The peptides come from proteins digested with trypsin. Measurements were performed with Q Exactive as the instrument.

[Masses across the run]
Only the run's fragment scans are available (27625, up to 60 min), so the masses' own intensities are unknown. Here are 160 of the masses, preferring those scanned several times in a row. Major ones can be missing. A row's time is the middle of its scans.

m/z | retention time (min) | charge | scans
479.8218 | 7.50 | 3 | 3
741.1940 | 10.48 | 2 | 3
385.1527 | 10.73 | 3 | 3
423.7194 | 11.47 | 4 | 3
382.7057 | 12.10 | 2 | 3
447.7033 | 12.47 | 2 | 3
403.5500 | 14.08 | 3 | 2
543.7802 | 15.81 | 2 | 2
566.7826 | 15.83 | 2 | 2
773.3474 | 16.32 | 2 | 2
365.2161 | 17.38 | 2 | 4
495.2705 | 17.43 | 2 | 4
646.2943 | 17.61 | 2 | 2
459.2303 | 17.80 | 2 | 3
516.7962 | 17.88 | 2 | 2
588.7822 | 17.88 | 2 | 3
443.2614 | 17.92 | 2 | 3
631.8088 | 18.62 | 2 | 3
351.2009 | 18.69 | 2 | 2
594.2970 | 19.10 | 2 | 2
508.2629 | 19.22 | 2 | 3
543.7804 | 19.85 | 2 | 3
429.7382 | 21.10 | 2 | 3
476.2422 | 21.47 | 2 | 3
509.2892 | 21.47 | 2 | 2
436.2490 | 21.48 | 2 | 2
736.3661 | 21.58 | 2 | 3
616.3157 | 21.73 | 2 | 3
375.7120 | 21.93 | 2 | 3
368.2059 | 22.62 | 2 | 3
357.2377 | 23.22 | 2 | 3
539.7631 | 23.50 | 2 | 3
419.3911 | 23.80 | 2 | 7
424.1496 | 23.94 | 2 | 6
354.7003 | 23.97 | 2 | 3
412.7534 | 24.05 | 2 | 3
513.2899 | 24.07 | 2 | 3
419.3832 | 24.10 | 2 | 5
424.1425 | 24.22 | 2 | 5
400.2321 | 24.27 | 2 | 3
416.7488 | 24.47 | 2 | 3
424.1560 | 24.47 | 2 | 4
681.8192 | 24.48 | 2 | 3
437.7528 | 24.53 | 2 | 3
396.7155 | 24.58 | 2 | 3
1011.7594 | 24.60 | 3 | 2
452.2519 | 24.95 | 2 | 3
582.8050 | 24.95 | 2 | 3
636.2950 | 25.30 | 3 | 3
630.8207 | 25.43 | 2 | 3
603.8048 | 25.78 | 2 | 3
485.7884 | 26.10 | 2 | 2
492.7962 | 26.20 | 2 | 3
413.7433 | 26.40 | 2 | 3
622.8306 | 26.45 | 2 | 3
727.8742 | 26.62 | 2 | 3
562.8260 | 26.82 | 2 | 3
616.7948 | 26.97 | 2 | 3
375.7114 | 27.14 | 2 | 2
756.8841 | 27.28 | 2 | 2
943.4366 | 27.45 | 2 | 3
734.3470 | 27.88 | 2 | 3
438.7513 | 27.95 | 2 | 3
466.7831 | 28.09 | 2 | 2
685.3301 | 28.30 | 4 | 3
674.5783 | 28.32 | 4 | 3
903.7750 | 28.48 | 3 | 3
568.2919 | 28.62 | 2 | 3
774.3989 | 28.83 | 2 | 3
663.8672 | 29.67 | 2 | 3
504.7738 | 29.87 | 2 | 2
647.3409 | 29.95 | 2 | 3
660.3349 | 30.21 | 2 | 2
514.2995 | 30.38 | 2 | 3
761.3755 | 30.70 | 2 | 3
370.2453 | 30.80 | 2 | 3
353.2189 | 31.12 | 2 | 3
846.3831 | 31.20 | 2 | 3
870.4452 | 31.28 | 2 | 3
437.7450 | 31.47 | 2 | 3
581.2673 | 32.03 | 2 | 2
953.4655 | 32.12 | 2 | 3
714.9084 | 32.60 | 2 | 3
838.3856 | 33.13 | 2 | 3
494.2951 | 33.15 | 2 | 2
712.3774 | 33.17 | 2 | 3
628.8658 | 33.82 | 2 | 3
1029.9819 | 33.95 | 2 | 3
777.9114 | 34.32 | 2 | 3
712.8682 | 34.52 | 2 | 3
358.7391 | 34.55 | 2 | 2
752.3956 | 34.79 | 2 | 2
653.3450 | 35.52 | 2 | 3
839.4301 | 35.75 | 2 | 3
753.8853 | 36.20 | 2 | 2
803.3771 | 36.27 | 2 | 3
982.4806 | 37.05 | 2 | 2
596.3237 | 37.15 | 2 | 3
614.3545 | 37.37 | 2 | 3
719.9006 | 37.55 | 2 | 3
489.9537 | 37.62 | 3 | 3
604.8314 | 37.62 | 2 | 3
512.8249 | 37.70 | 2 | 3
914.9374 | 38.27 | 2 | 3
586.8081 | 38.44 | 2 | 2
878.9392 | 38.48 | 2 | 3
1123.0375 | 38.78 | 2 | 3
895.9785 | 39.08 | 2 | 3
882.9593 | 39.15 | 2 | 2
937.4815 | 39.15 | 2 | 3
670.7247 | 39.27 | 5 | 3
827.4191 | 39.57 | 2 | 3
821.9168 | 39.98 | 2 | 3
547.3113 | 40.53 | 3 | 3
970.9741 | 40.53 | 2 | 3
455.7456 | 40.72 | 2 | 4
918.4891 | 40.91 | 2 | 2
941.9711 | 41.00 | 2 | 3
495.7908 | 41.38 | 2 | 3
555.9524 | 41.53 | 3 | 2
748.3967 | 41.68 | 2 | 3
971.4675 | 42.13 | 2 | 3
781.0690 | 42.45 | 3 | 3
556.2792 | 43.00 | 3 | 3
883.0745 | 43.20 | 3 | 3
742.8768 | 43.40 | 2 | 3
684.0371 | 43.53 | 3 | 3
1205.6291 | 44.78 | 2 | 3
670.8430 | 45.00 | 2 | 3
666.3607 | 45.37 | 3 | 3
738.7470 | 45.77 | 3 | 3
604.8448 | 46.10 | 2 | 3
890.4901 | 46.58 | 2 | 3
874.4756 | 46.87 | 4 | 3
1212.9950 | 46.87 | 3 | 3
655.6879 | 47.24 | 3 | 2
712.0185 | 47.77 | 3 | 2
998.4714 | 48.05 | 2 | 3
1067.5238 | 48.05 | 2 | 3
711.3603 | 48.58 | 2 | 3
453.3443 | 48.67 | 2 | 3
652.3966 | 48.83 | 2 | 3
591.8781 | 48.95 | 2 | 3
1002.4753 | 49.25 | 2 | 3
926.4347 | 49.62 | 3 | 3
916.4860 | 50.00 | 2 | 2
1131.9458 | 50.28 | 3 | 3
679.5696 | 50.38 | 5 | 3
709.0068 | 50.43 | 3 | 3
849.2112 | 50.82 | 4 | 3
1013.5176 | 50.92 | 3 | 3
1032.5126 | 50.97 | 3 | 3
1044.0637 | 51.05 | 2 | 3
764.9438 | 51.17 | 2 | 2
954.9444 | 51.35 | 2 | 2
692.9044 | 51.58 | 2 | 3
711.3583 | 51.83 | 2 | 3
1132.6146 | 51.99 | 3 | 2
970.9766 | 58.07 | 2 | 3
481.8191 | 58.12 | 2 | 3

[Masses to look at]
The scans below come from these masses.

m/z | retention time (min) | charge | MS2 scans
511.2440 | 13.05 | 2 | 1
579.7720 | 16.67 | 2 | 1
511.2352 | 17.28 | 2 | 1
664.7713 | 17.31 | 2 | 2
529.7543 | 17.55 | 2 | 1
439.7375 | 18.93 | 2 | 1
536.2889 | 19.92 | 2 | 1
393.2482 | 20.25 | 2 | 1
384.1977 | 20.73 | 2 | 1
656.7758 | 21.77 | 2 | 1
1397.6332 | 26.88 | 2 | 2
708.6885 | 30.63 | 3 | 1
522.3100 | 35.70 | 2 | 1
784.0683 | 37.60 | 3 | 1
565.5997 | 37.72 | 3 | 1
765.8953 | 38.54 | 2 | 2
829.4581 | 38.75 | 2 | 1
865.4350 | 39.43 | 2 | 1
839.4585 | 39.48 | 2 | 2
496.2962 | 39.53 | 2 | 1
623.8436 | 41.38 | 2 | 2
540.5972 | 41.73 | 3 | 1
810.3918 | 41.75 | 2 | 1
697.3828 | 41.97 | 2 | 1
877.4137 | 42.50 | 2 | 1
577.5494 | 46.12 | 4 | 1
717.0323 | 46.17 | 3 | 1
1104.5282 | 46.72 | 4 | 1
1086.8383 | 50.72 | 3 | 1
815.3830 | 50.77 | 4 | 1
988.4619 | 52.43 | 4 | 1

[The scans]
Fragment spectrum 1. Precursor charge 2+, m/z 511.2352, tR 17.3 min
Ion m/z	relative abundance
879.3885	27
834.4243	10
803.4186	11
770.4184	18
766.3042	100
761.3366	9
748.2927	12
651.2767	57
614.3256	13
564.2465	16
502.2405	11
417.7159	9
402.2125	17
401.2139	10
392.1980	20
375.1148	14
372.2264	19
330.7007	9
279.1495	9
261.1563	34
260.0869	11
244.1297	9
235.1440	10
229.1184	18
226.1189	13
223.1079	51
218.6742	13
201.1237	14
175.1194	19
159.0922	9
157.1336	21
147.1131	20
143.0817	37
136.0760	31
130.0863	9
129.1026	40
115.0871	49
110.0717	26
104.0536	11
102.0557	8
Peak labels: {"immonium M": 104.0536, "a2": 115.0871, "y1-H2O": 129.1026, "y1-NH3": 130.0863, "b2": 143.0817, "y1": 147.1131, "internal-ID-CO": 201.1237, "internal-ID": 229.1184, "y2-NH3": 244.1297, "internal-DSG": 260.0869, "y2": 261.1563, "internal-DSGD": 375.1148, "y3": 392.1980, "y5": 564.2465, "y6": 651.2767, "y7-H2O": 748.2927, "y7": 766.3042, "y8": 879.3885}
Top hit: AAIDSGDMNK 0.99

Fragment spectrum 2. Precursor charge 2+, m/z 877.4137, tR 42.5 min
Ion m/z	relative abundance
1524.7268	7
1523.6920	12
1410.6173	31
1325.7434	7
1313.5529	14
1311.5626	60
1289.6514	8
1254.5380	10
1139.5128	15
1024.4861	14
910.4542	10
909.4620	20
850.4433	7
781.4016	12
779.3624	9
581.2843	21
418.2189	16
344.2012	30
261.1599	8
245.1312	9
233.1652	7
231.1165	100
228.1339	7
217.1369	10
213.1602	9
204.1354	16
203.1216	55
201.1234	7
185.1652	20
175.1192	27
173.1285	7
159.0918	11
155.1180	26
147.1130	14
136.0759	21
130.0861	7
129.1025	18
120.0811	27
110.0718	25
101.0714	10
Peak labels: -
Top hit: no reliable match

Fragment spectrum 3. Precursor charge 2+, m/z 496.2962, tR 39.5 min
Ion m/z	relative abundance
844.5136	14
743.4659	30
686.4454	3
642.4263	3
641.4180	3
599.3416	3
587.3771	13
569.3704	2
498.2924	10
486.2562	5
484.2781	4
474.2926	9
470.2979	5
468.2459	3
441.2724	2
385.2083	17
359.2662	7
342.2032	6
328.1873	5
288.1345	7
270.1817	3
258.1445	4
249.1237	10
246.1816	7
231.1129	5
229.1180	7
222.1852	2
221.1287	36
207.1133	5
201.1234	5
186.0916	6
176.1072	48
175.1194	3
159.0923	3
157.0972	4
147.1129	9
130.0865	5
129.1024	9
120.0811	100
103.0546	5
Peak labels: {"immonium F": 120.0811, "y1-H2O": 129.1024, "y1-NH3": 130.0865, "y1": 147.1129, "internal-GV": 157.0972, "internal-ID-CO": 201.1234, "a2": 221.1287, "internal-ID": 229.1180, "b2-H2O": 231.1129, "y2": 246.1816, "b2": 249.1237, "internal-TGV": 258.1445, "internal-GVI": 270.1817, "b3-H2O": 288.1345, "internal-VID": 328.1873, "internal-IDL": 342.2032, "y3": 359.2662, "internal-GVID": 385.2083, "internal-VIDL": 441.2724, "y4": 474.2926, "y5-H2O": 569.3704, "y5": 587.3771, "y6": 686.4454, "y7": 743.4659, "y8": 844.5136}
Top hit: FTGVIDLVK 0.99

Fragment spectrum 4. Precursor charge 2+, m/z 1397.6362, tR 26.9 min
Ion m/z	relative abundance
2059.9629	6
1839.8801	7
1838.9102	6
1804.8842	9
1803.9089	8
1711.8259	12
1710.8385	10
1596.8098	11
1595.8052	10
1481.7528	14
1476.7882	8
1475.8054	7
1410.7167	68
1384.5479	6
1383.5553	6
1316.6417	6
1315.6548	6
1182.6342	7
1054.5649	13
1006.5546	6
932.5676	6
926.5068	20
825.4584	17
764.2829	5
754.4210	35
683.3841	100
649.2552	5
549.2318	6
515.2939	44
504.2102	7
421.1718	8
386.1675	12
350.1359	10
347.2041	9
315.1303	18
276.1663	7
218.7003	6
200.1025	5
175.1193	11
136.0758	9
Peak labels: {"immonium Y": 136.0758, "y1": 175.1193, "b2": 200.1025, "y2": 276.1663, "b3": 315.1303, "y3": 347.2041, "internal-DAY": 350.1359, "b4": 386.1675, "internal-DAYA": 421.1718, "y5": 515.2939, "b5": 549.2318, "y7": 683.3841, "y8": 754.4210, "y9": 825.4584, "y10": 926.5068, "y11": 1054.5649, "y12": 1182.6342, "b13": 1383.5553, "b13 M+1": 1384.5479, "y14": 1410.7167, "y15": 1481.7528, "y16": 1595.8052, "y16 M+1": 1596.8098, "y17": 1710.8385}
Top hit: AQDAYADGYQDNAPMQQTAAPAPAATR via the M+1 peak 0.95

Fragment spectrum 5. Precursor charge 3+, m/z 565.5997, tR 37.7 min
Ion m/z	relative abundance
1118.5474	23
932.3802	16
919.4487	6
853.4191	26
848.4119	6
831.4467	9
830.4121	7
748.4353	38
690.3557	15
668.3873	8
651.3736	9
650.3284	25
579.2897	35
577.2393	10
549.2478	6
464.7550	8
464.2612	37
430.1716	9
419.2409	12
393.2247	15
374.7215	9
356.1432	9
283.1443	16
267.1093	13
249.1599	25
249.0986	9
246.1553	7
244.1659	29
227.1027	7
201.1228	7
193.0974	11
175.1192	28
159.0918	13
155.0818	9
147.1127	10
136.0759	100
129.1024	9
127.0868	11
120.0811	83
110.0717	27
Peak labels: {"immonium H": 110.0717, "immonium F": 120.0811, "immonium Y": 136.0759, "y1": 175.1192, "internal-PE": 227.1027, "y2": 246.1553, "internal-EH-H2O": 249.0986, "internal-EH": 267.1093, "a2": 283.1443, "internal-PEE": 356.1432, "y3": 393.2247, "internal-YEH": 430.1716, "y4": 464.2612, "a4": 549.2478, "b4": 577.2393, "y5": 579.2897, "y6": 650.3284, "b7": 932.3802, "y10": 1118.5474}
Top hit: FYEHPEELADAFAR 0.99

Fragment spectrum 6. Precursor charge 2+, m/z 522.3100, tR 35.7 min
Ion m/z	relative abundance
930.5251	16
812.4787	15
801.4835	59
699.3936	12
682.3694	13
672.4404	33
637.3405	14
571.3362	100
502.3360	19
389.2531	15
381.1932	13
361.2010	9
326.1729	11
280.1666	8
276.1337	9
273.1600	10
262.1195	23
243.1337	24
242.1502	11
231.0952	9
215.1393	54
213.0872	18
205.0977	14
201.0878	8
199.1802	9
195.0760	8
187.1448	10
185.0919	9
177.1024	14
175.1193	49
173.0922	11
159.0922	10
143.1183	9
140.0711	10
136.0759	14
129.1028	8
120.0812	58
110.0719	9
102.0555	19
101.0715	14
Peak labels: {"immonium E": 102.0555, "y1": 175.1193, "a2": 215.1393, "b2": 243.1337, "y3": 389.2531, "y4": 502.3360, "y6": 672.4404, "y7": 801.4835, "y8": 930.5251}
Top hit: LEEGLITLR 0.99

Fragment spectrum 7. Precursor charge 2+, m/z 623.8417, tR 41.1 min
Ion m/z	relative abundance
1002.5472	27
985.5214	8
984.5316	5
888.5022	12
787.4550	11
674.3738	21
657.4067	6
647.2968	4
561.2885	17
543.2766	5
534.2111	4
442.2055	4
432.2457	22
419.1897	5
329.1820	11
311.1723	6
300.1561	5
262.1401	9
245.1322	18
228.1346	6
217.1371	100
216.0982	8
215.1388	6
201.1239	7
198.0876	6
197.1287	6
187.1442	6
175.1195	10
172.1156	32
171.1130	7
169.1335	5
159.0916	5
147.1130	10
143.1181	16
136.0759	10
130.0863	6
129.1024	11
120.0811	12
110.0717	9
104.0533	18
Peak labels: -
Top hit: none found

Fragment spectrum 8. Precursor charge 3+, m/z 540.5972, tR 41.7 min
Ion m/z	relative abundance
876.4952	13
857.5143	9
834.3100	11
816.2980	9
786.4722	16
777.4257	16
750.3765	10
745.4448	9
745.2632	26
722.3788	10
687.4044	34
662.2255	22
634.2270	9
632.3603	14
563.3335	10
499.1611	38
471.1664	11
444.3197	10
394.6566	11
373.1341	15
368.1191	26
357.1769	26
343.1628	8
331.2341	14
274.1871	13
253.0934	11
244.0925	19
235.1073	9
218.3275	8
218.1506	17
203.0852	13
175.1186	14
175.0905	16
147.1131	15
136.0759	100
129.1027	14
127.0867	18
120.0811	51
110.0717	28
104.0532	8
Peak labels: {"immonium M": 104.0532, "immonium H": 110.0717, "y1-H2O": 129.1027, "immonium Y": 136.0759, "y1": 147.1131, "y2": 218.1506, "internal-NE": 244.0925, "b2": 253.0934, "y3": 331.2341, "internal-VNE": 343.1628, "internal-NEL": 357.1769, "b3": 368.1191, "b6-H2O^2": 373.1341, "y4": 444.3197, "a4": 471.1664, "b4": 499.1611, "a5": 634.2270, "b5": 662.2255, "y6": 687.4044, "b6-H2O": 745.2632, "y7": 786.4722, "b7-H2O": 816.2980, "b7": 834.3100, "y8": 857.5143}
Top hit: HDDMYTAVNELIAK 0.99

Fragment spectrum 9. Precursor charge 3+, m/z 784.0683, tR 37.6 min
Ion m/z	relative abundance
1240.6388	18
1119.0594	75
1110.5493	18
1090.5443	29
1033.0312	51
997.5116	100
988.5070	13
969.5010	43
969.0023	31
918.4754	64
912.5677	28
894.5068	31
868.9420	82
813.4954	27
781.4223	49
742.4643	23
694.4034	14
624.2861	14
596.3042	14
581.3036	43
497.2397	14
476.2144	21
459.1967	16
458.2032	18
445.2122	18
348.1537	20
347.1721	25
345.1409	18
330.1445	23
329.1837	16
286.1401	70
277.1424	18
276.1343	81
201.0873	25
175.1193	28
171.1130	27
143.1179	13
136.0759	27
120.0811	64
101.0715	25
Peak labels: {"immonium Y": 136.0759, "a2": 143.1179, "b2": 171.1130, "y1": 175.1193, "b3": 286.1401, "internal-AGTV": 329.1837, "internal-DAGT": 345.1409, "b6-H2O": 497.2397, "y5": 581.3036, "b7-H2O": 596.3042, "y7": 781.4223, "y16^2": 868.9420, "y8": 894.5068, "y17^2": 918.4754, "y18^2": 969.0023, "y18^2 M+1": 969.5010, "y19-H2O^2": 988.5070, "y19^2": 997.5116, "y20^2": 1033.0312, "y21^2": 1090.5443, "b12": 1110.5493, "y22^2": 1119.0594, "y11": 1240.6388}
Top hit: IGDAGTVGARPDNTMLSLGVSYR 0.99

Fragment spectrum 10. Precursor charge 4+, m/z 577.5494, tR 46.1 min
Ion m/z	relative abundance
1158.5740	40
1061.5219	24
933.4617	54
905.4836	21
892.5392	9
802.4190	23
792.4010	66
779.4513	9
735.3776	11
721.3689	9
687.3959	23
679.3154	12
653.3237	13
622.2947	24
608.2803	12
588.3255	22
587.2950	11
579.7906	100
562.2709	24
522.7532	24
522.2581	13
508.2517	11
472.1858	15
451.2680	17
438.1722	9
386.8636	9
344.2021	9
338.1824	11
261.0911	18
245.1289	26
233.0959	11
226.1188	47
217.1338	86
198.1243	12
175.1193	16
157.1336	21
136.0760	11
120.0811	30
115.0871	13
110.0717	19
Peak labels: {"immonium H": 110.0717, "immonium F": 120.0811, "immonium Y": 136.0760, "a2": 157.1336, "y1": 175.1193, "internal-PQ-CO": 198.1243, "internal-PF-CO": 217.1338, "internal-PQ": 226.1188, "internal-PF": 245.1289, "y2": 338.1824, "y5^2": 344.2021, "y9^3": 386.8636, "internal-DAHN": 438.1722, "y3": 451.2680, "internal-PQMD": 472.1858, "b5": 508.2517, "y8-H2O^2": 522.2581, "y8-NH3^2": 522.7532, "y9^2": 579.7906, "y4": 588.3255, "b6": 622.2947, "y10^2": 653.3237, "y5": 687.3959, "b7": 735.3776, "b8": 792.4010, "y6": 802.4190, "b9": 905.4836, "y7": 933.4617, "y8": 1061.5219, "y9": 1158.5740}
Top hit: ALDAHNIGIPFPQMDVHLYR 0.99

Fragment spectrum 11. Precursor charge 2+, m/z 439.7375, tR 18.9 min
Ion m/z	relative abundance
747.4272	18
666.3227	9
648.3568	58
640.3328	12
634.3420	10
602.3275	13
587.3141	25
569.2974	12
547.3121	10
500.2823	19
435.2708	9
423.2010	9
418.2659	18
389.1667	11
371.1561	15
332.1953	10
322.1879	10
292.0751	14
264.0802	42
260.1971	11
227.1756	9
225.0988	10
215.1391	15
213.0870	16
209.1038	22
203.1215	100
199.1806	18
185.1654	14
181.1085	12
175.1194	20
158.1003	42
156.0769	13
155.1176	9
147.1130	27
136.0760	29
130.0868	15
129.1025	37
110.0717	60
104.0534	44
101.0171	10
Peak labels: {"immonium M": 104.0534, "y1-H2O": 129.1025, "y1-NH3": 130.0868, "y1": 147.1130, "a2": 203.1215, "y2": 260.1971, "internal-TEGT": 389.1667, "y4": 418.2659, "y5": 547.3121, "y6": 648.3568, "y7": 747.4272}
Top hit: MVTEGTIK 0.99

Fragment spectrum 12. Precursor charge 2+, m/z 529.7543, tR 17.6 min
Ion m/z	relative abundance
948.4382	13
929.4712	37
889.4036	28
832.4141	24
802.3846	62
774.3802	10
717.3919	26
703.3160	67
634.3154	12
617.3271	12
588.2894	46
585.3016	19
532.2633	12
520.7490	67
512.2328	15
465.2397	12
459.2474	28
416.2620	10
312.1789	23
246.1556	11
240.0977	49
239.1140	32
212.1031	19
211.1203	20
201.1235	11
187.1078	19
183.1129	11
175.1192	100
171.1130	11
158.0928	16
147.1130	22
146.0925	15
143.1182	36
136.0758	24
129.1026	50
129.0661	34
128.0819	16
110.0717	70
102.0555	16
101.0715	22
Peak labels: {"a1": 101.0715, "immonium E": 102.0555, "immonium H": 110.0717, "y1-NH3": 158.0928, "y1": 175.1192, "b2-H2O": 239.1140, "b2-NH3": 240.0977, "y2": 312.1789, "y3": 459.2474, "parent-H2O^2": 520.7490, "y4": 588.2894, "y5": 703.3160, "y6": 802.3846}
Top hit: QQVDEFHR 0.99

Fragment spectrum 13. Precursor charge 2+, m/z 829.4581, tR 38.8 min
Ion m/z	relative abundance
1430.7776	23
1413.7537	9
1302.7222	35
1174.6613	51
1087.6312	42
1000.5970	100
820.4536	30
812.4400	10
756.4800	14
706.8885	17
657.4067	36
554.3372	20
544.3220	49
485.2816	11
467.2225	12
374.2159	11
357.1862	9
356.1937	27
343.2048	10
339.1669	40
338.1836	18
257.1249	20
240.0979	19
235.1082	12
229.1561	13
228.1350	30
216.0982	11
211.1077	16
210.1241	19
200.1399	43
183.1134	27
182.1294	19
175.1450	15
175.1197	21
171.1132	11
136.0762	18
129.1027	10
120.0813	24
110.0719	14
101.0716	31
Peak labels: {"a1": 101.0716, "immonium F": 120.0813, "internal-IG": 171.1132, "y1": 175.1197, "a2": 200.1399, "b2-H2O": 210.1241, "b2-NH3": 211.1077, "internal-QS": 216.0982, "b2": 228.1350, "internal-QQ": 257.1249, "b3-H2O": 338.1836, "b3-NH3": 339.1669, "b3": 356.1937, "y3-NH3": 357.1862, "y3": 374.2159, "b4-NH3": 467.2225, "y5": 544.3220, "y6": 657.4067, "y13-H2O^2": 706.8885, "y7": 756.4800, "parent-H2O^2": 820.4536, "y9": 1000.5970, "y10": 1087.6312, "y11": 1174.6613, "y12": 1302.7222, "y13-NH3": 1413.7537, "y13": 1430.7776}
Top hit: QVQQSSPFVIGLQAR 0.99

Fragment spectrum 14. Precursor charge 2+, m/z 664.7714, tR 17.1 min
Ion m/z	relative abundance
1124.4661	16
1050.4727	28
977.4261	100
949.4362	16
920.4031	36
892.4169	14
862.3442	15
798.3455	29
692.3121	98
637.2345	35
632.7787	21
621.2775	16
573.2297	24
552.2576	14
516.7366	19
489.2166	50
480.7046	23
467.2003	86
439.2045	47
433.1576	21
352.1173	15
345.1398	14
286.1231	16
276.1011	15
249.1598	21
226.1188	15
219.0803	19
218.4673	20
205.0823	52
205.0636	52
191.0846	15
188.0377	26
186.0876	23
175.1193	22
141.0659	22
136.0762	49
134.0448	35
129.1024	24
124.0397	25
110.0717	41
Peak labels: {"immonium H": 110.0717, "y1": 134.0448, "b2": 186.0876, "internal-M[+15.9949]A-CO": 191.0846, "internal-GM[+15.9949]": 205.0636, "y2": 205.0823, "internal-M[+15.9949]A": 219.0803, "internal-PGA": 226.1188, "internal-GM[+15.9949]A": 276.1011, "internal-PMG": 286.1231, "y4-CH4SO": 345.1398, "y3": 352.1173, "internal-PMGM[+15.9949]": 433.1576, "a5": 439.2045, "b5": 467.2003, "b11-NH3^2": 480.7046, "b11^2": 489.2166, "b7": 621.2775, "y6": 637.2345, "b8": 692.3121, "y9-CH4SO": 798.3455, "y9": 862.3442, "b10": 920.4031, "a11": 949.4362, "b11": 977.4261, "b12": 1124.4661}
Top hit: ANSGHPGAPMGM[+15.9949]AD 0.99

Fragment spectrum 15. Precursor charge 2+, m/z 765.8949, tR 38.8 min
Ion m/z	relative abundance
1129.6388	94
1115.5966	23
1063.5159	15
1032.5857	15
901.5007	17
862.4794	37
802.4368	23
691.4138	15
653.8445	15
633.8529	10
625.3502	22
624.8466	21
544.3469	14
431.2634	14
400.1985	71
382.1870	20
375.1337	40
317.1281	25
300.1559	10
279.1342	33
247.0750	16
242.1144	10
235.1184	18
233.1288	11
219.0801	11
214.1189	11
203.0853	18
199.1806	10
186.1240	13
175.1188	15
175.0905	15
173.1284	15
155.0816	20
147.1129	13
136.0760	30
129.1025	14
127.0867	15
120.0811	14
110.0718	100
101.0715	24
Peak labels: {"immonium Q": 101.0715, "y1-H2O": 129.1025, "y1": 147.1129, "a2": 175.0905, "b2": 203.0853, "b3": 317.1281, "y7": 802.4368, "y8": 901.5007, "y10": 1115.5966}
Top hit: AMNVDVVALQEVDK 0.90
Probably mixed in: YVHPGLPGSLVSFR [z=2] - y1 175.1188, b3 400.1985, y8 862.4794, y10 1032.5857, y11 1129.6388

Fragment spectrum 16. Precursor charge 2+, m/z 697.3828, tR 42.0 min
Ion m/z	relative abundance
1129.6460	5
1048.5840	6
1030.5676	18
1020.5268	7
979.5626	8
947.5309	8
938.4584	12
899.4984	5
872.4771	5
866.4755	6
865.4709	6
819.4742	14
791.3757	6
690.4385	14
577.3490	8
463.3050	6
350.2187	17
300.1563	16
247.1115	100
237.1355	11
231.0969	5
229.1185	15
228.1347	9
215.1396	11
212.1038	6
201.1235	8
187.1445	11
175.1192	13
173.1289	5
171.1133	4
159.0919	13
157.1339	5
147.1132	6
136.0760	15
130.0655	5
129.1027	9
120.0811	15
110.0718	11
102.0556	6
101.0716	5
Peak labels: {"immonium Q": 101.0716, "immonium E": 102.0556, "immonium H": 110.0718, "internal-TV-CO": 173.1289, "internal-TV": 201.1235, "internal-IN": 228.1347, "b2": 237.1355, "y2": 247.1115, "b3": 350.2187, "b4": 463.3050, "b5": 577.3490, "b6": 690.4385, "b7": 819.4742, "b8": 947.5309, "b9-H2O": 1030.5676, "b9": 1048.5840, "b10-H2O": 1129.6460}
Top hit: VHIINLEQTVPM 0.99

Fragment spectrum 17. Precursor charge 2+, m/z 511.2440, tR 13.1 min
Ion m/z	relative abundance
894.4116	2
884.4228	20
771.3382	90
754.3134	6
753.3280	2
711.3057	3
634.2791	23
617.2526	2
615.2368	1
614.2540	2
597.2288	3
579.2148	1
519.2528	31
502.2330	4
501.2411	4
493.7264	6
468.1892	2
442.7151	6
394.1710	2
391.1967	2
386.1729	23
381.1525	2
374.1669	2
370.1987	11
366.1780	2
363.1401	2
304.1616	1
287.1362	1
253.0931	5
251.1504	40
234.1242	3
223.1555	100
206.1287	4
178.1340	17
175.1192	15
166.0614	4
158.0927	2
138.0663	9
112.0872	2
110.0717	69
Peak labels: {"immonium H": 110.0717, "immonium R-NH3": 112.0872, "y1-NH3": 158.0927, "y1": 175.1192, "a2": 223.1555, "b2": 251.1504, "internal-HD": 253.0931, "y2-NH3": 287.1362, "y2": 304.1616, "internal-IHD": 366.1780, "b3-H2O": 370.1987, "y3-NH3": 374.1669, "internal-HDQ": 381.1525, "y6^2": 386.1729, "y3": 391.1967, "y7^2": 442.7151, "y4-H2O": 501.2411, "y4": 519.2528, "y5-NH3": 617.2526, "y5": 634.2791, "y6-H2O": 753.3280, "y6-NH3": 754.3134, "y6": 771.3382, "y7": 884.4228}
Top hit: HIHDQSER 0.99

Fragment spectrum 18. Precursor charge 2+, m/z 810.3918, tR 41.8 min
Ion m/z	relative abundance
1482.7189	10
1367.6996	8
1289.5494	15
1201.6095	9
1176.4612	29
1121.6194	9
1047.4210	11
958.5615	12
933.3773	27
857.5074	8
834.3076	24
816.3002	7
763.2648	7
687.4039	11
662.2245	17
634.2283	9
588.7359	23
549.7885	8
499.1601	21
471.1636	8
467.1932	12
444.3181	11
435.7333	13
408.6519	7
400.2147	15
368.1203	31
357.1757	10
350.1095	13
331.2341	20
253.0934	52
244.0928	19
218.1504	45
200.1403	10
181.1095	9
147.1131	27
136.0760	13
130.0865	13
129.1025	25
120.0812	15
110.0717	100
The same neutral mass as scan 8, in a different charge state and at about the same time. Shared peaks include that scan's b5, b7, y1, y2, y3, y4, y6 and y8.
Peak labels: {"immonium H": 110.0717, "y1-H2O": 129.1025, "y1-NH3": 130.0865, "immonium Y": 136.0760, "y1": 147.1131, "y2-H2O": 200.1403, "y2": 218.1504, "internal-NE": 244.0928, "b2": 253.0934, "y3": 331.2341, "b3-H2O": 350.1095, "internal-NEL": 357.1757, "b3": 368.1203, "b7-H2O^2": 408.6519, "y4": 444.3181, "b8^2": 467.1932, "a4": 471.1636, "b4": 499.1601, "b10^2": 588.7359, "a5": 634.2283, "b5": 662.2245, "y6": 687.4039, "b6": 763.2648, "b7-H2O": 816.3002, "b7": 834.3076, "y8": 857.5074, "b8": 933.3773, "y9": 958.5615, "b9": 1047.4210, "y10": 1121.6194, "b10": 1176.4612, "b11": 1289.5494, "y12": 1367.6996, "y13": 1482.7189}
Top hit: HDDMYTAVNELIAK 0.99

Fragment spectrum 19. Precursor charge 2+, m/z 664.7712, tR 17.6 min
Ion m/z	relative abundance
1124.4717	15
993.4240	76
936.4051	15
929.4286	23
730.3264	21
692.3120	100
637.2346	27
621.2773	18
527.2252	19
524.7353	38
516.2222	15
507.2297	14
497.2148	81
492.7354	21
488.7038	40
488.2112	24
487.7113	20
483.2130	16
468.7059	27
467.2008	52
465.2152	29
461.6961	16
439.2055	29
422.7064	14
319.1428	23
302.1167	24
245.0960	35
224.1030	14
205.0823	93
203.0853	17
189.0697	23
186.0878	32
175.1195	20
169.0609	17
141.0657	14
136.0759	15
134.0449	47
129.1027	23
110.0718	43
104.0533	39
The same precursor as scan 14. A modification may sit on another residue here, which would move the fragments between the two sites. The peaks in common include that scan's b2, b5, b7, b8, b12, y1, y2 and y6.
Peak labels: {"immonium M": 104.0533, "immonium H": 110.0718, "y1": 134.0449, "b2-NH3": 169.0609, "b2": 186.0878, "internal-GM": 189.0697, "internal-MA": 203.0853, "y2": 205.0823, "internal-PM[+15.9949]": 245.0960, "internal-PM[+15.9949]G": 302.1167, "a5": 439.2055, "b5": 467.2008, "b10^2": 468.7059, "b11-H2O^2": 488.2112, "b11-NH3^2": 488.7038, "b11^2": 497.2148, "b7": 621.2773, "y6": 637.2346, "b8": 692.3120, "b11-CH4SO": 929.4286, "b10": 936.4051, "b11": 993.4240, "b12": 1124.4717}
Top hit: ANSGHPGAPM[+15.9949]GMAD 0.98

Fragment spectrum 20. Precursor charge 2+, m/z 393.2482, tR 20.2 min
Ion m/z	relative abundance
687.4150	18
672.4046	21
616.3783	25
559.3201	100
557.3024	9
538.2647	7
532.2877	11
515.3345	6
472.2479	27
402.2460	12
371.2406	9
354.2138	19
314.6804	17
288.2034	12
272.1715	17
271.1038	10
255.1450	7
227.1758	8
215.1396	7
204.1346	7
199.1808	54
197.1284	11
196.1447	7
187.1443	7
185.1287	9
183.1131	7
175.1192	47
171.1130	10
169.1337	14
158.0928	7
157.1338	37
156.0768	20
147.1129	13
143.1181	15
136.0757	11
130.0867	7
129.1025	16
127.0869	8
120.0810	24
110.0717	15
Peak labels: {"y1-NH3": 158.0928, "y1": 175.1192, "a2": 199.1808, "b2": 227.1758, "y3-NH3": 354.2138, "y3": 371.2406, "y5": 559.3201, "y6": 672.4046}
Top hit: IISTPVR 0.55; alternatively LLEAALR 0.05
More than one sequence is compatible with the scan.

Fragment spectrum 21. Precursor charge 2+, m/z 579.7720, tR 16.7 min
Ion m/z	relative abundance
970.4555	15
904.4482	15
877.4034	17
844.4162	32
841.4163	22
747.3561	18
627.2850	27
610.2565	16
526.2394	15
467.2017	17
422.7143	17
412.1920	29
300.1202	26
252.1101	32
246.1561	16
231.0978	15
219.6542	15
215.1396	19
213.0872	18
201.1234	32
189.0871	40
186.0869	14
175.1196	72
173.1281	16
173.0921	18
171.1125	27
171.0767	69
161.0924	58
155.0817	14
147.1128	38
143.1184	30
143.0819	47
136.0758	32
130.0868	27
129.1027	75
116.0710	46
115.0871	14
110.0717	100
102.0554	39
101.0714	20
Peak labels: {"immonium E": 102.0554, "y1-H2O": 129.1027, "y1-NH3": 130.0868, "y1": 147.1128, "a2": 161.0924, "b2-H2O": 171.0767, "b2": 189.0871, "b3-H2O": 300.1202, "y7": 841.4163, "y8": 970.4555}
Top hit: TSETSMEFVK 0.80

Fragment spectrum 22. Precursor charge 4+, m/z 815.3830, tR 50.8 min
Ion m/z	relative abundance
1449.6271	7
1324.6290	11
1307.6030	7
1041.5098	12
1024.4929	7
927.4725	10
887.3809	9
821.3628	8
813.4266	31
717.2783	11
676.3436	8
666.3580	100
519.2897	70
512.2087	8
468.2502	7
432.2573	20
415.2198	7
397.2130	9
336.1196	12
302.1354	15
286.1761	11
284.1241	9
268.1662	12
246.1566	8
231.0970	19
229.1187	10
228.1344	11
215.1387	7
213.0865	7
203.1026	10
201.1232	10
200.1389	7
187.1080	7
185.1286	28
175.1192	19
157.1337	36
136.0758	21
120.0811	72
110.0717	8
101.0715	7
Peak labels: {"immonium Q": 101.0715, "immonium H": 110.0717, "immonium F": 120.0811, "immonium Y": 136.0758, "a2": 157.1337, "y1": 175.1192, "b2": 185.1286, "internal-SV": 187.1080, "internal-VQ-CO": 200.1389, "internal-TE-CO": 203.1026, "internal-DP": 213.0865, "internal-LT": 215.1387, "internal-VQ": 228.1344, "internal-TE": 231.0970, "y2": 246.1566, "b3-H2O": 268.1662, "internal-PGE": 284.1241, "b3": 286.1761, "internal-TEA": 302.1354, "internal-GYD": 336.1196, "b4-H2O": 397.2130, "b4": 415.2198, "y4": 432.2573, "b5-H2O": 468.2502, "internal-PGENN": 512.2087, "y5": 519.2897, "y6": 666.3580, "y7": 813.4266, "b8": 821.3628, "y8": 927.4725, "y9-NH3": 1024.4929, "y9": 1041.5098, "y12-NH3": 1307.6030, "y12": 1324.6290}
Top hit: ALTEAGYDVQAVFTHTDDPGENNFFSSVAR 0.90

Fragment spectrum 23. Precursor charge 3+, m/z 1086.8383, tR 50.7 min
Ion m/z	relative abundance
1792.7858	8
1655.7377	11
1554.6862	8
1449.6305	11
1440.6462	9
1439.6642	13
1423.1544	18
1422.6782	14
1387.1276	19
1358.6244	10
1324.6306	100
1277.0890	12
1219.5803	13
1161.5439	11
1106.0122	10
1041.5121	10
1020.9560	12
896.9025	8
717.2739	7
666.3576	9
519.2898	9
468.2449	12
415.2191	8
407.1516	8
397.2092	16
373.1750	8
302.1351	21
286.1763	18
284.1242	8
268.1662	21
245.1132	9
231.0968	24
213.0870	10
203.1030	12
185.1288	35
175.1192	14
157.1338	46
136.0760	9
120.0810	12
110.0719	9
The same neutral mass as scan 22, at another charge and at about the same time. Shared peaks include scan 22's b2, b3, b4, y1, y5, y6, y9 and y12.
Peak labels: {"immonium H": 110.0719, "immonium F": 120.0810, "immonium Y": 136.0760, "a2": 157.1338, "y1": 175.1192, "b2": 185.1288, "internal-TE-CO": 203.1030, "internal-DP": 213.0870, "internal-TE": 231.0968, "b3-H2O": 268.1662, "internal-PGE": 284.1242, "b3": 286.1763, "internal-TEA": 302.1351, "b4-H2O": 397.2092, "b4": 415.2191, "b5-H2O": 468.2449, "y5": 519.2898, "y6": 666.3576, "y16^2": 896.9025, "y18^2": 1020.9560, "y9": 1041.5121, "y20^2": 1106.0122, "y22^2": 1219.5803, "y23^2": 1277.0890, "y12": 1324.6306, "y24^2": 1358.6244, "y25^2": 1387.1276, "y13": 1439.6642, "y14": 1554.6862, "y15": 1655.7377, "y16": 1792.7858}
Top hit: ALTEAGYDVQAVFTHTDDPGENNFFSSVAR 0.99

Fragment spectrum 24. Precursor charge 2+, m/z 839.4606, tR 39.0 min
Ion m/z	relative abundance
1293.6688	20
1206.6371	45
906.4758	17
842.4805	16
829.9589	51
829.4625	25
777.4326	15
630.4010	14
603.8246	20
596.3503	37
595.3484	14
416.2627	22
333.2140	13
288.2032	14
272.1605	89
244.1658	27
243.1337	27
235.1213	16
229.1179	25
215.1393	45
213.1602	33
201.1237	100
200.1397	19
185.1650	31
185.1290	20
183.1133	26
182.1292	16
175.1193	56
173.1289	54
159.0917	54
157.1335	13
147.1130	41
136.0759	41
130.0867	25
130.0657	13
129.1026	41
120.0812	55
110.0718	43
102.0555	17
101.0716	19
Peak labels: {"immonium Q": 101.0716, "y1-H2O": 129.1026, "y1-NH3": 130.0867, "immonium Y": 136.0759, "y1": 147.1130, "internal-LA-CO": 157.1335, "a2": 173.1289, "b2-H2O": 183.1133, "internal-LA": 185.1290, "b2": 201.1237, "internal-TL": 215.1393, "a3": 244.1658, "b3": 272.1605, "y3": 333.2140, "y5": 595.3484, "y11^2": 603.8246, "y11": 1206.6371, "y12": 1293.6688}
Top hit: SLALSPDGQTLYVSVK 0.90

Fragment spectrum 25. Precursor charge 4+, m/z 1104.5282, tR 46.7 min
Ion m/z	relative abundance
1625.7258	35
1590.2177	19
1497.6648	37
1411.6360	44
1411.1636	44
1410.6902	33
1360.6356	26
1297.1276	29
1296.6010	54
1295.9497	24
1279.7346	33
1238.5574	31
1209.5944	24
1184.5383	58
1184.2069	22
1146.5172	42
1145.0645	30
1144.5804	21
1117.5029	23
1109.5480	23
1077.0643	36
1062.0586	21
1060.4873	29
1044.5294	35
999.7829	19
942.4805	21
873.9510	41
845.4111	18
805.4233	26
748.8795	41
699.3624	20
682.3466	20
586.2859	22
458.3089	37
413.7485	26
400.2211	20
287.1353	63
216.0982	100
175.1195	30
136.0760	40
Peak labels: {"immonium Y": 136.0760, "y1": 175.1195, "b2": 216.0982, "b3": 287.1353, "b4": 400.2211, "y7^2": 413.7485, "y4": 458.3089, "b6": 586.2859, "b7-NH3": 682.3466, "b7": 699.3624, "y12^2": 748.8795, "y13^2": 805.4233, "b8-NH3": 845.4111, "y14^2": 873.9510, "y15^2": 942.4805, "y17^2": 1044.5294, "y28^3": 1117.5029, "y19^2": 1144.5804, "y29^3": 1146.5172, "y30^3": 1184.2069, "y30^3 M+1": 1184.5383, "y31^3": 1238.5574, "y24^2": 1497.6648}
Top hit: NTALEGLYLSGDALC[+71.0371]TQC[+71.0371]EAEGFHHITYYQDRPDVLAR via the M+3 peak 0.80; alternatively NTALEGLYLSGDALC[+71.0371]TQ[+0.9840]C[+71.0371]EAEGFHHITYYQDRPDVLAR via the M+2 peak 0.10
A deamidated peptide is hard to tell from a heavier isotope of the unmodified one.

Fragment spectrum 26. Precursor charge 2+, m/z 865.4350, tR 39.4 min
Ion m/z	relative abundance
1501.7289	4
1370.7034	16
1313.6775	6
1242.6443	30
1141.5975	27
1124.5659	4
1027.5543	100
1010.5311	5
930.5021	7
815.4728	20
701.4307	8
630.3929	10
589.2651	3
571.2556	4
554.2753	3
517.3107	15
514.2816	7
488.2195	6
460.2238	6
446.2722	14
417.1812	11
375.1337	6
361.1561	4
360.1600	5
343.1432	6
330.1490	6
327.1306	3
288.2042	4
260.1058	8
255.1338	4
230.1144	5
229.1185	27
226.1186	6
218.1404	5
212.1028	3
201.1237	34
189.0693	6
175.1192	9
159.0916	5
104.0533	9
Peak labels: {"immonium M": 104.0533, "y1": 175.1192, "internal-MG": 189.0693, "a2": 201.1237, "internal-NP": 212.1028, "b2": 229.1185, "internal-GAT": 230.1144, "internal-MGA": 260.1058, "y2": 288.2042, "internal-NPD": 327.1306, "b3": 360.1600, "internal-MGAT": 361.1561, "b4": 417.1812, "y4": 446.2722, "a5": 460.2238, "b5": 488.2195, "y10^2": 514.2816, "y5": 517.3107, "b6-H2O": 571.2556, "b6": 589.2651, "y6": 630.3929, "y7": 701.4307, "y8": 815.4728, "y9": 930.5021, "y10-NH3": 1010.5311, "y10": 1027.5543, "y11-NH3": 1124.5659, "y11": 1141.5975, "y12": 1242.6443, "y13": 1313.6775, "y14": 1370.7034}
Top hit: DIMGATNPDNALAGTLR 0.99

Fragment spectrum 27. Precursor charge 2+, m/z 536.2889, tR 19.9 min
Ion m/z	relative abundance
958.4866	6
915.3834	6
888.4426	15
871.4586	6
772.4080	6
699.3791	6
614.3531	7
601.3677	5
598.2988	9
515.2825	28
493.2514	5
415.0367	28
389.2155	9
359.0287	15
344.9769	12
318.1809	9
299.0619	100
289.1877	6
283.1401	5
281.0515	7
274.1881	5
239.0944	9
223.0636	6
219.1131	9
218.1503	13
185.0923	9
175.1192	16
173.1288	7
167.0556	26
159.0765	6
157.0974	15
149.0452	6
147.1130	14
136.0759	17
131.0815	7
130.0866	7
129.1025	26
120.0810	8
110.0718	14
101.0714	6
Peak labels: {"immonium Q": 101.0714, "y1-H2O": 129.1025, "y1-NH3": 130.0866, "y1": 147.1130, "a2": 173.1288, "y2": 218.1503, "y3": 289.1877, "y5": 515.2825, "y6": 614.3531, "y8": 871.4586, "y9": 958.4866}
Top hit: LSEQVPEAAK 0.99

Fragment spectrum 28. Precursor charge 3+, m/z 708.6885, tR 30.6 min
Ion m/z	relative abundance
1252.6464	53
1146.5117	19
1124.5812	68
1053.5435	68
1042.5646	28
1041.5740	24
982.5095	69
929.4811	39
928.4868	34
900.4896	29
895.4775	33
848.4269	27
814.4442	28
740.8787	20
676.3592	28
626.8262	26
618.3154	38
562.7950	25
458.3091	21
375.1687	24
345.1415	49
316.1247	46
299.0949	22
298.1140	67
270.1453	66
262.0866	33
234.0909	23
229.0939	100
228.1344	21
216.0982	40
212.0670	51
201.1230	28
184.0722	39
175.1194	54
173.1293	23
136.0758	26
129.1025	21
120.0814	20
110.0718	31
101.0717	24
Peak labels: {"immonium Q": 101.0717, "immonium H": 110.0718, "internal-SL-CO": 173.1293, "y1": 175.1194, "internal-SL": 201.1230, "b2-NH3": 212.0670, "internal-SQ": 216.0982, "internal-VQ": 228.1344, "b2": 229.0939, "b3-H2O": 298.1140, "b3": 316.1247, "internal-SQE": 345.1415, "y4": 458.3091, "y11^2": 562.7950, "y12-NH3^2": 618.3154, "y12^2": 626.8262, "y13^2": 676.3592, "y14^2": 740.8787, "y16^2": 848.4269, "y8": 895.4775, "y9": 982.5095, "y10": 1053.5435, "y11": 1124.5812, "y12": 1252.6464}
Top hit: NNSLSQEVQAASGNHEALVR 0.99

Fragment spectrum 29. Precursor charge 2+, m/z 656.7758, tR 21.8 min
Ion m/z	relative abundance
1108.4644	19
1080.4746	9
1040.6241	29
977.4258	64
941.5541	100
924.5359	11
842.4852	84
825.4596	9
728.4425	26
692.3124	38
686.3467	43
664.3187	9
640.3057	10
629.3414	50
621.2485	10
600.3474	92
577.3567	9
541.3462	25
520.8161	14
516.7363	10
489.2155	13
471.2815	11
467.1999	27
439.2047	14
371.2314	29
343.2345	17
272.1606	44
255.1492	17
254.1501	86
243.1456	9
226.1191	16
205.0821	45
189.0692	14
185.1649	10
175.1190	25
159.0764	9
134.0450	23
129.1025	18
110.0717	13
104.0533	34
Relative to scan 19, the neutral mass is about 15.99 Da lighter. The peaks in common include scan 19's b5, b8, y1 and y2. Shifted by that mass, divided by the ion's charge: that scan's b11 to 977.4258, b11^2 to 489.2155, b12 to 1108.4644.
Peak labels: {"immonium M": 104.0533, "immonium H": 110.0717, "y1": 134.0450, "y2": 205.0821, "internal-PGA": 226.1191, "a5": 439.2047, "b5": 467.1999, "b11^2": 489.2155, "a8": 664.3187, "b8": 692.3124, "b11": 977.4258, "a12": 1080.4746, "b12": 1108.4644}
Top hit: ANSGHPGAPMGMAD 0.85

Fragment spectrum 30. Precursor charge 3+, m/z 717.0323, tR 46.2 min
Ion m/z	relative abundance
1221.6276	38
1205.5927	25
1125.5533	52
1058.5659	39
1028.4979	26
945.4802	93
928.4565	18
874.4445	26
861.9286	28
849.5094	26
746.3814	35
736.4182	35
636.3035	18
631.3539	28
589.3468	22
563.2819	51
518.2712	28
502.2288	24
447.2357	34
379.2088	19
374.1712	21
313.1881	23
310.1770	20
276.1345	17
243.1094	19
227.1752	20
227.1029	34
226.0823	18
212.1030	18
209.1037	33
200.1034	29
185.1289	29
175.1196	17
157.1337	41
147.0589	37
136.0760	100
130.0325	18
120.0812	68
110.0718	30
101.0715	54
Peak labels: {"immonium Q": 101.0715, "immonium H": 110.0718, "immonium F": 120.0812, "immonium Y": 136.0760, "a2": 157.1337, "b2": 185.1289, "internal-AQ": 200.1034, "internal-AH": 209.1037, "internal-NP": 212.1030, "internal-PE": 227.1029, "internal-QN": 243.1094, "internal-FQ": 276.1345, "y2": 310.1770, "b3": 313.1881, "internal-PEF": 374.1712, "y3": 447.2357, "internal-PEFQ": 502.2288, "y4": 518.2712, "y5": 631.3539, "b6-NH3": 636.3035, "y6": 746.3814, "y14^2": 861.9286, "y7": 874.4445, "b8": 928.4565, "y8": 945.4802, "y9": 1058.5659, "y10": 1221.6276}
Top hit: IAQNPEFQYIAQDIAHYK 0.99

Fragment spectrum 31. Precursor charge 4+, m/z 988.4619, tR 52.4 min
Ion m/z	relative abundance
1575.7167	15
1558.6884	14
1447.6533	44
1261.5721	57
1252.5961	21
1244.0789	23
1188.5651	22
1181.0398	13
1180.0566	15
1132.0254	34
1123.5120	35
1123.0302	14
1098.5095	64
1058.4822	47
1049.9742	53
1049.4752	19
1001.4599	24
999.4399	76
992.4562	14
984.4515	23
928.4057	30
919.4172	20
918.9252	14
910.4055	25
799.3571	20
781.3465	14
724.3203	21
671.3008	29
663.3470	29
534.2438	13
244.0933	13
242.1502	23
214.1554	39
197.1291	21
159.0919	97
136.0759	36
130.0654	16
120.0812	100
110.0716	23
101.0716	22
Peak labels: {"a1": 101.0716, "immonium H": 110.0716, "immonium F": 120.0812, "immonium Y": 136.0759, "immonium W": 159.0919, "a2": 214.1554, "b2": 242.1502, "internal-NE": 244.0933, "y4": 534.2438, "y5": 671.3008, "y11^2": 724.3203, "y6-H2O": 781.3465, "y6": 799.3571, "y7-H2O": 910.4055, "b17-H2O^2": 918.9252, "b17-NH3^2": 919.4172, "y7": 928.4057, "b18-H2O^2": 992.4562, "y8": 999.4399, "b18^2": 1001.4599, "b19-H2O^2": 1049.4752, "b19-NH3^2": 1049.9742, "b19^2": 1058.4822, "y9": 1098.5095, "b20-H2O^2": 1123.0302, "b20-NH3^2": 1123.5120, "b20^2": 1132.0254, "b21-NH3^2": 1180.0566, "b21^2": 1188.5651, "b22-NH3^2": 1244.0789, "b22^2": 1252.5961, "y10": 1261.5721, "y11": 1447.6533, "y12-NH3": 1558.6884, "y12": 1575.7167}
Top hit: QINELAHAAMTAHDYSTFNFLQWYVAEQHEEEK 0.90

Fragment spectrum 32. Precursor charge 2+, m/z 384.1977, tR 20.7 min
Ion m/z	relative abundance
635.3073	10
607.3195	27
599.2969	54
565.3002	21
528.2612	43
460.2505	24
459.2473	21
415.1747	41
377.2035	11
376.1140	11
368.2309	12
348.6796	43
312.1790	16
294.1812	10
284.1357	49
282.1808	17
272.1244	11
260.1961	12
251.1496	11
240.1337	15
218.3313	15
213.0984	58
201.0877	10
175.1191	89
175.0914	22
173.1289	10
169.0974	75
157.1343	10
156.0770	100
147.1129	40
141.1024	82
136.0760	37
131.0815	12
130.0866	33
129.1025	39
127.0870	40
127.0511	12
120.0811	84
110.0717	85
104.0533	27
Peak labels: {"immonium M": 104.0533, "immonium H": 110.0717, "a2": 141.1024, "y1": 156.0770, "b2": 169.0974, "y2": 213.0984, "b3": 240.1337, "internal-PAL": 282.1808, "y3": 284.1357, "y7^2": 348.6796, "y4": 415.1747, "y5": 528.2612, "y6": 599.2969}
Top hit: APALMAGH 0.50; alternatively APAIMAGH 0.50
Leucine and isoleucine cannot be told apart here.

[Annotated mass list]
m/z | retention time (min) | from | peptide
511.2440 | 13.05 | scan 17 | HIHDQSER
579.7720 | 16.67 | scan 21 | TSETSMEFVK (uncertain)
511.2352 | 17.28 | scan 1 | AAIDSGDMNK
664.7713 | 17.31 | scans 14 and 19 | ANSGHPGAPMGM[+15.9949]AD
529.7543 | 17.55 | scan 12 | QQVDEFHR
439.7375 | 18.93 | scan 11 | MVTEGTIK
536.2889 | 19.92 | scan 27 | LSEQVPEAAK
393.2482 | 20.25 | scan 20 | IISTPVR (uncertain)
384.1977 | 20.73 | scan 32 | APALMAGH (I or L uncertain)
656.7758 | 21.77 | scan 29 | ANSGHPGAPMGMAD
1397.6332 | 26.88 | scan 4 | AQDAYADGYQDNAPMQQTAAPAPAATR via the M+1 peak
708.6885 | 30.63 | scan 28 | NNSLSQEVQAASGNHEALVR
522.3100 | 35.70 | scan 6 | LEEGLITLR
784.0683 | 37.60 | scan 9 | IGDAGTVGARPDNTMLSLGVSYR
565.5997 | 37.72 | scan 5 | FYEHPEELADAFAR
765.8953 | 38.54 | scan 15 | AMNVDVVALQEVDK
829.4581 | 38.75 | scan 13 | QVQQSSPFVIGLQAR
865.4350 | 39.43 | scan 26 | DIMGATNPDNALAGTLR
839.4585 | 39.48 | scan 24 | SLALSPDGQTLYVSVK
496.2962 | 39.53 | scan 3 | FTGVIDLVK
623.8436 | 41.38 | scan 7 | unknown
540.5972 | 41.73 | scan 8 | HDDMYTAVNELIAK
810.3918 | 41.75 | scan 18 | HDDMYTAVNELIAK
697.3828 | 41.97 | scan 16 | VHIINLEQTVPM
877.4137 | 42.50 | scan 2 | unknown
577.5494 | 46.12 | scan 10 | ALDAHNIGIPFPQMDVHLYR
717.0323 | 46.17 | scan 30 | IAQNPEFQYIAQDIAHYK
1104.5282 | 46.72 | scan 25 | NTALEGLYLSGDALC[+71.0371]TQC[+71.0371]EAEGFHHITYYQDRPDVLAR via the M+3 peak (uncertain)
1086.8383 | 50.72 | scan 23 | ALTEAGYDVQAVFTHTDDPGENNFFSSVAR
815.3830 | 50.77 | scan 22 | ALTEAGYDVQAVFTHTDDPGENNFFSSVAR
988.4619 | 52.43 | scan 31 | QINELAHAAMTAHDYSTFNFLQWYVAEQHEEEK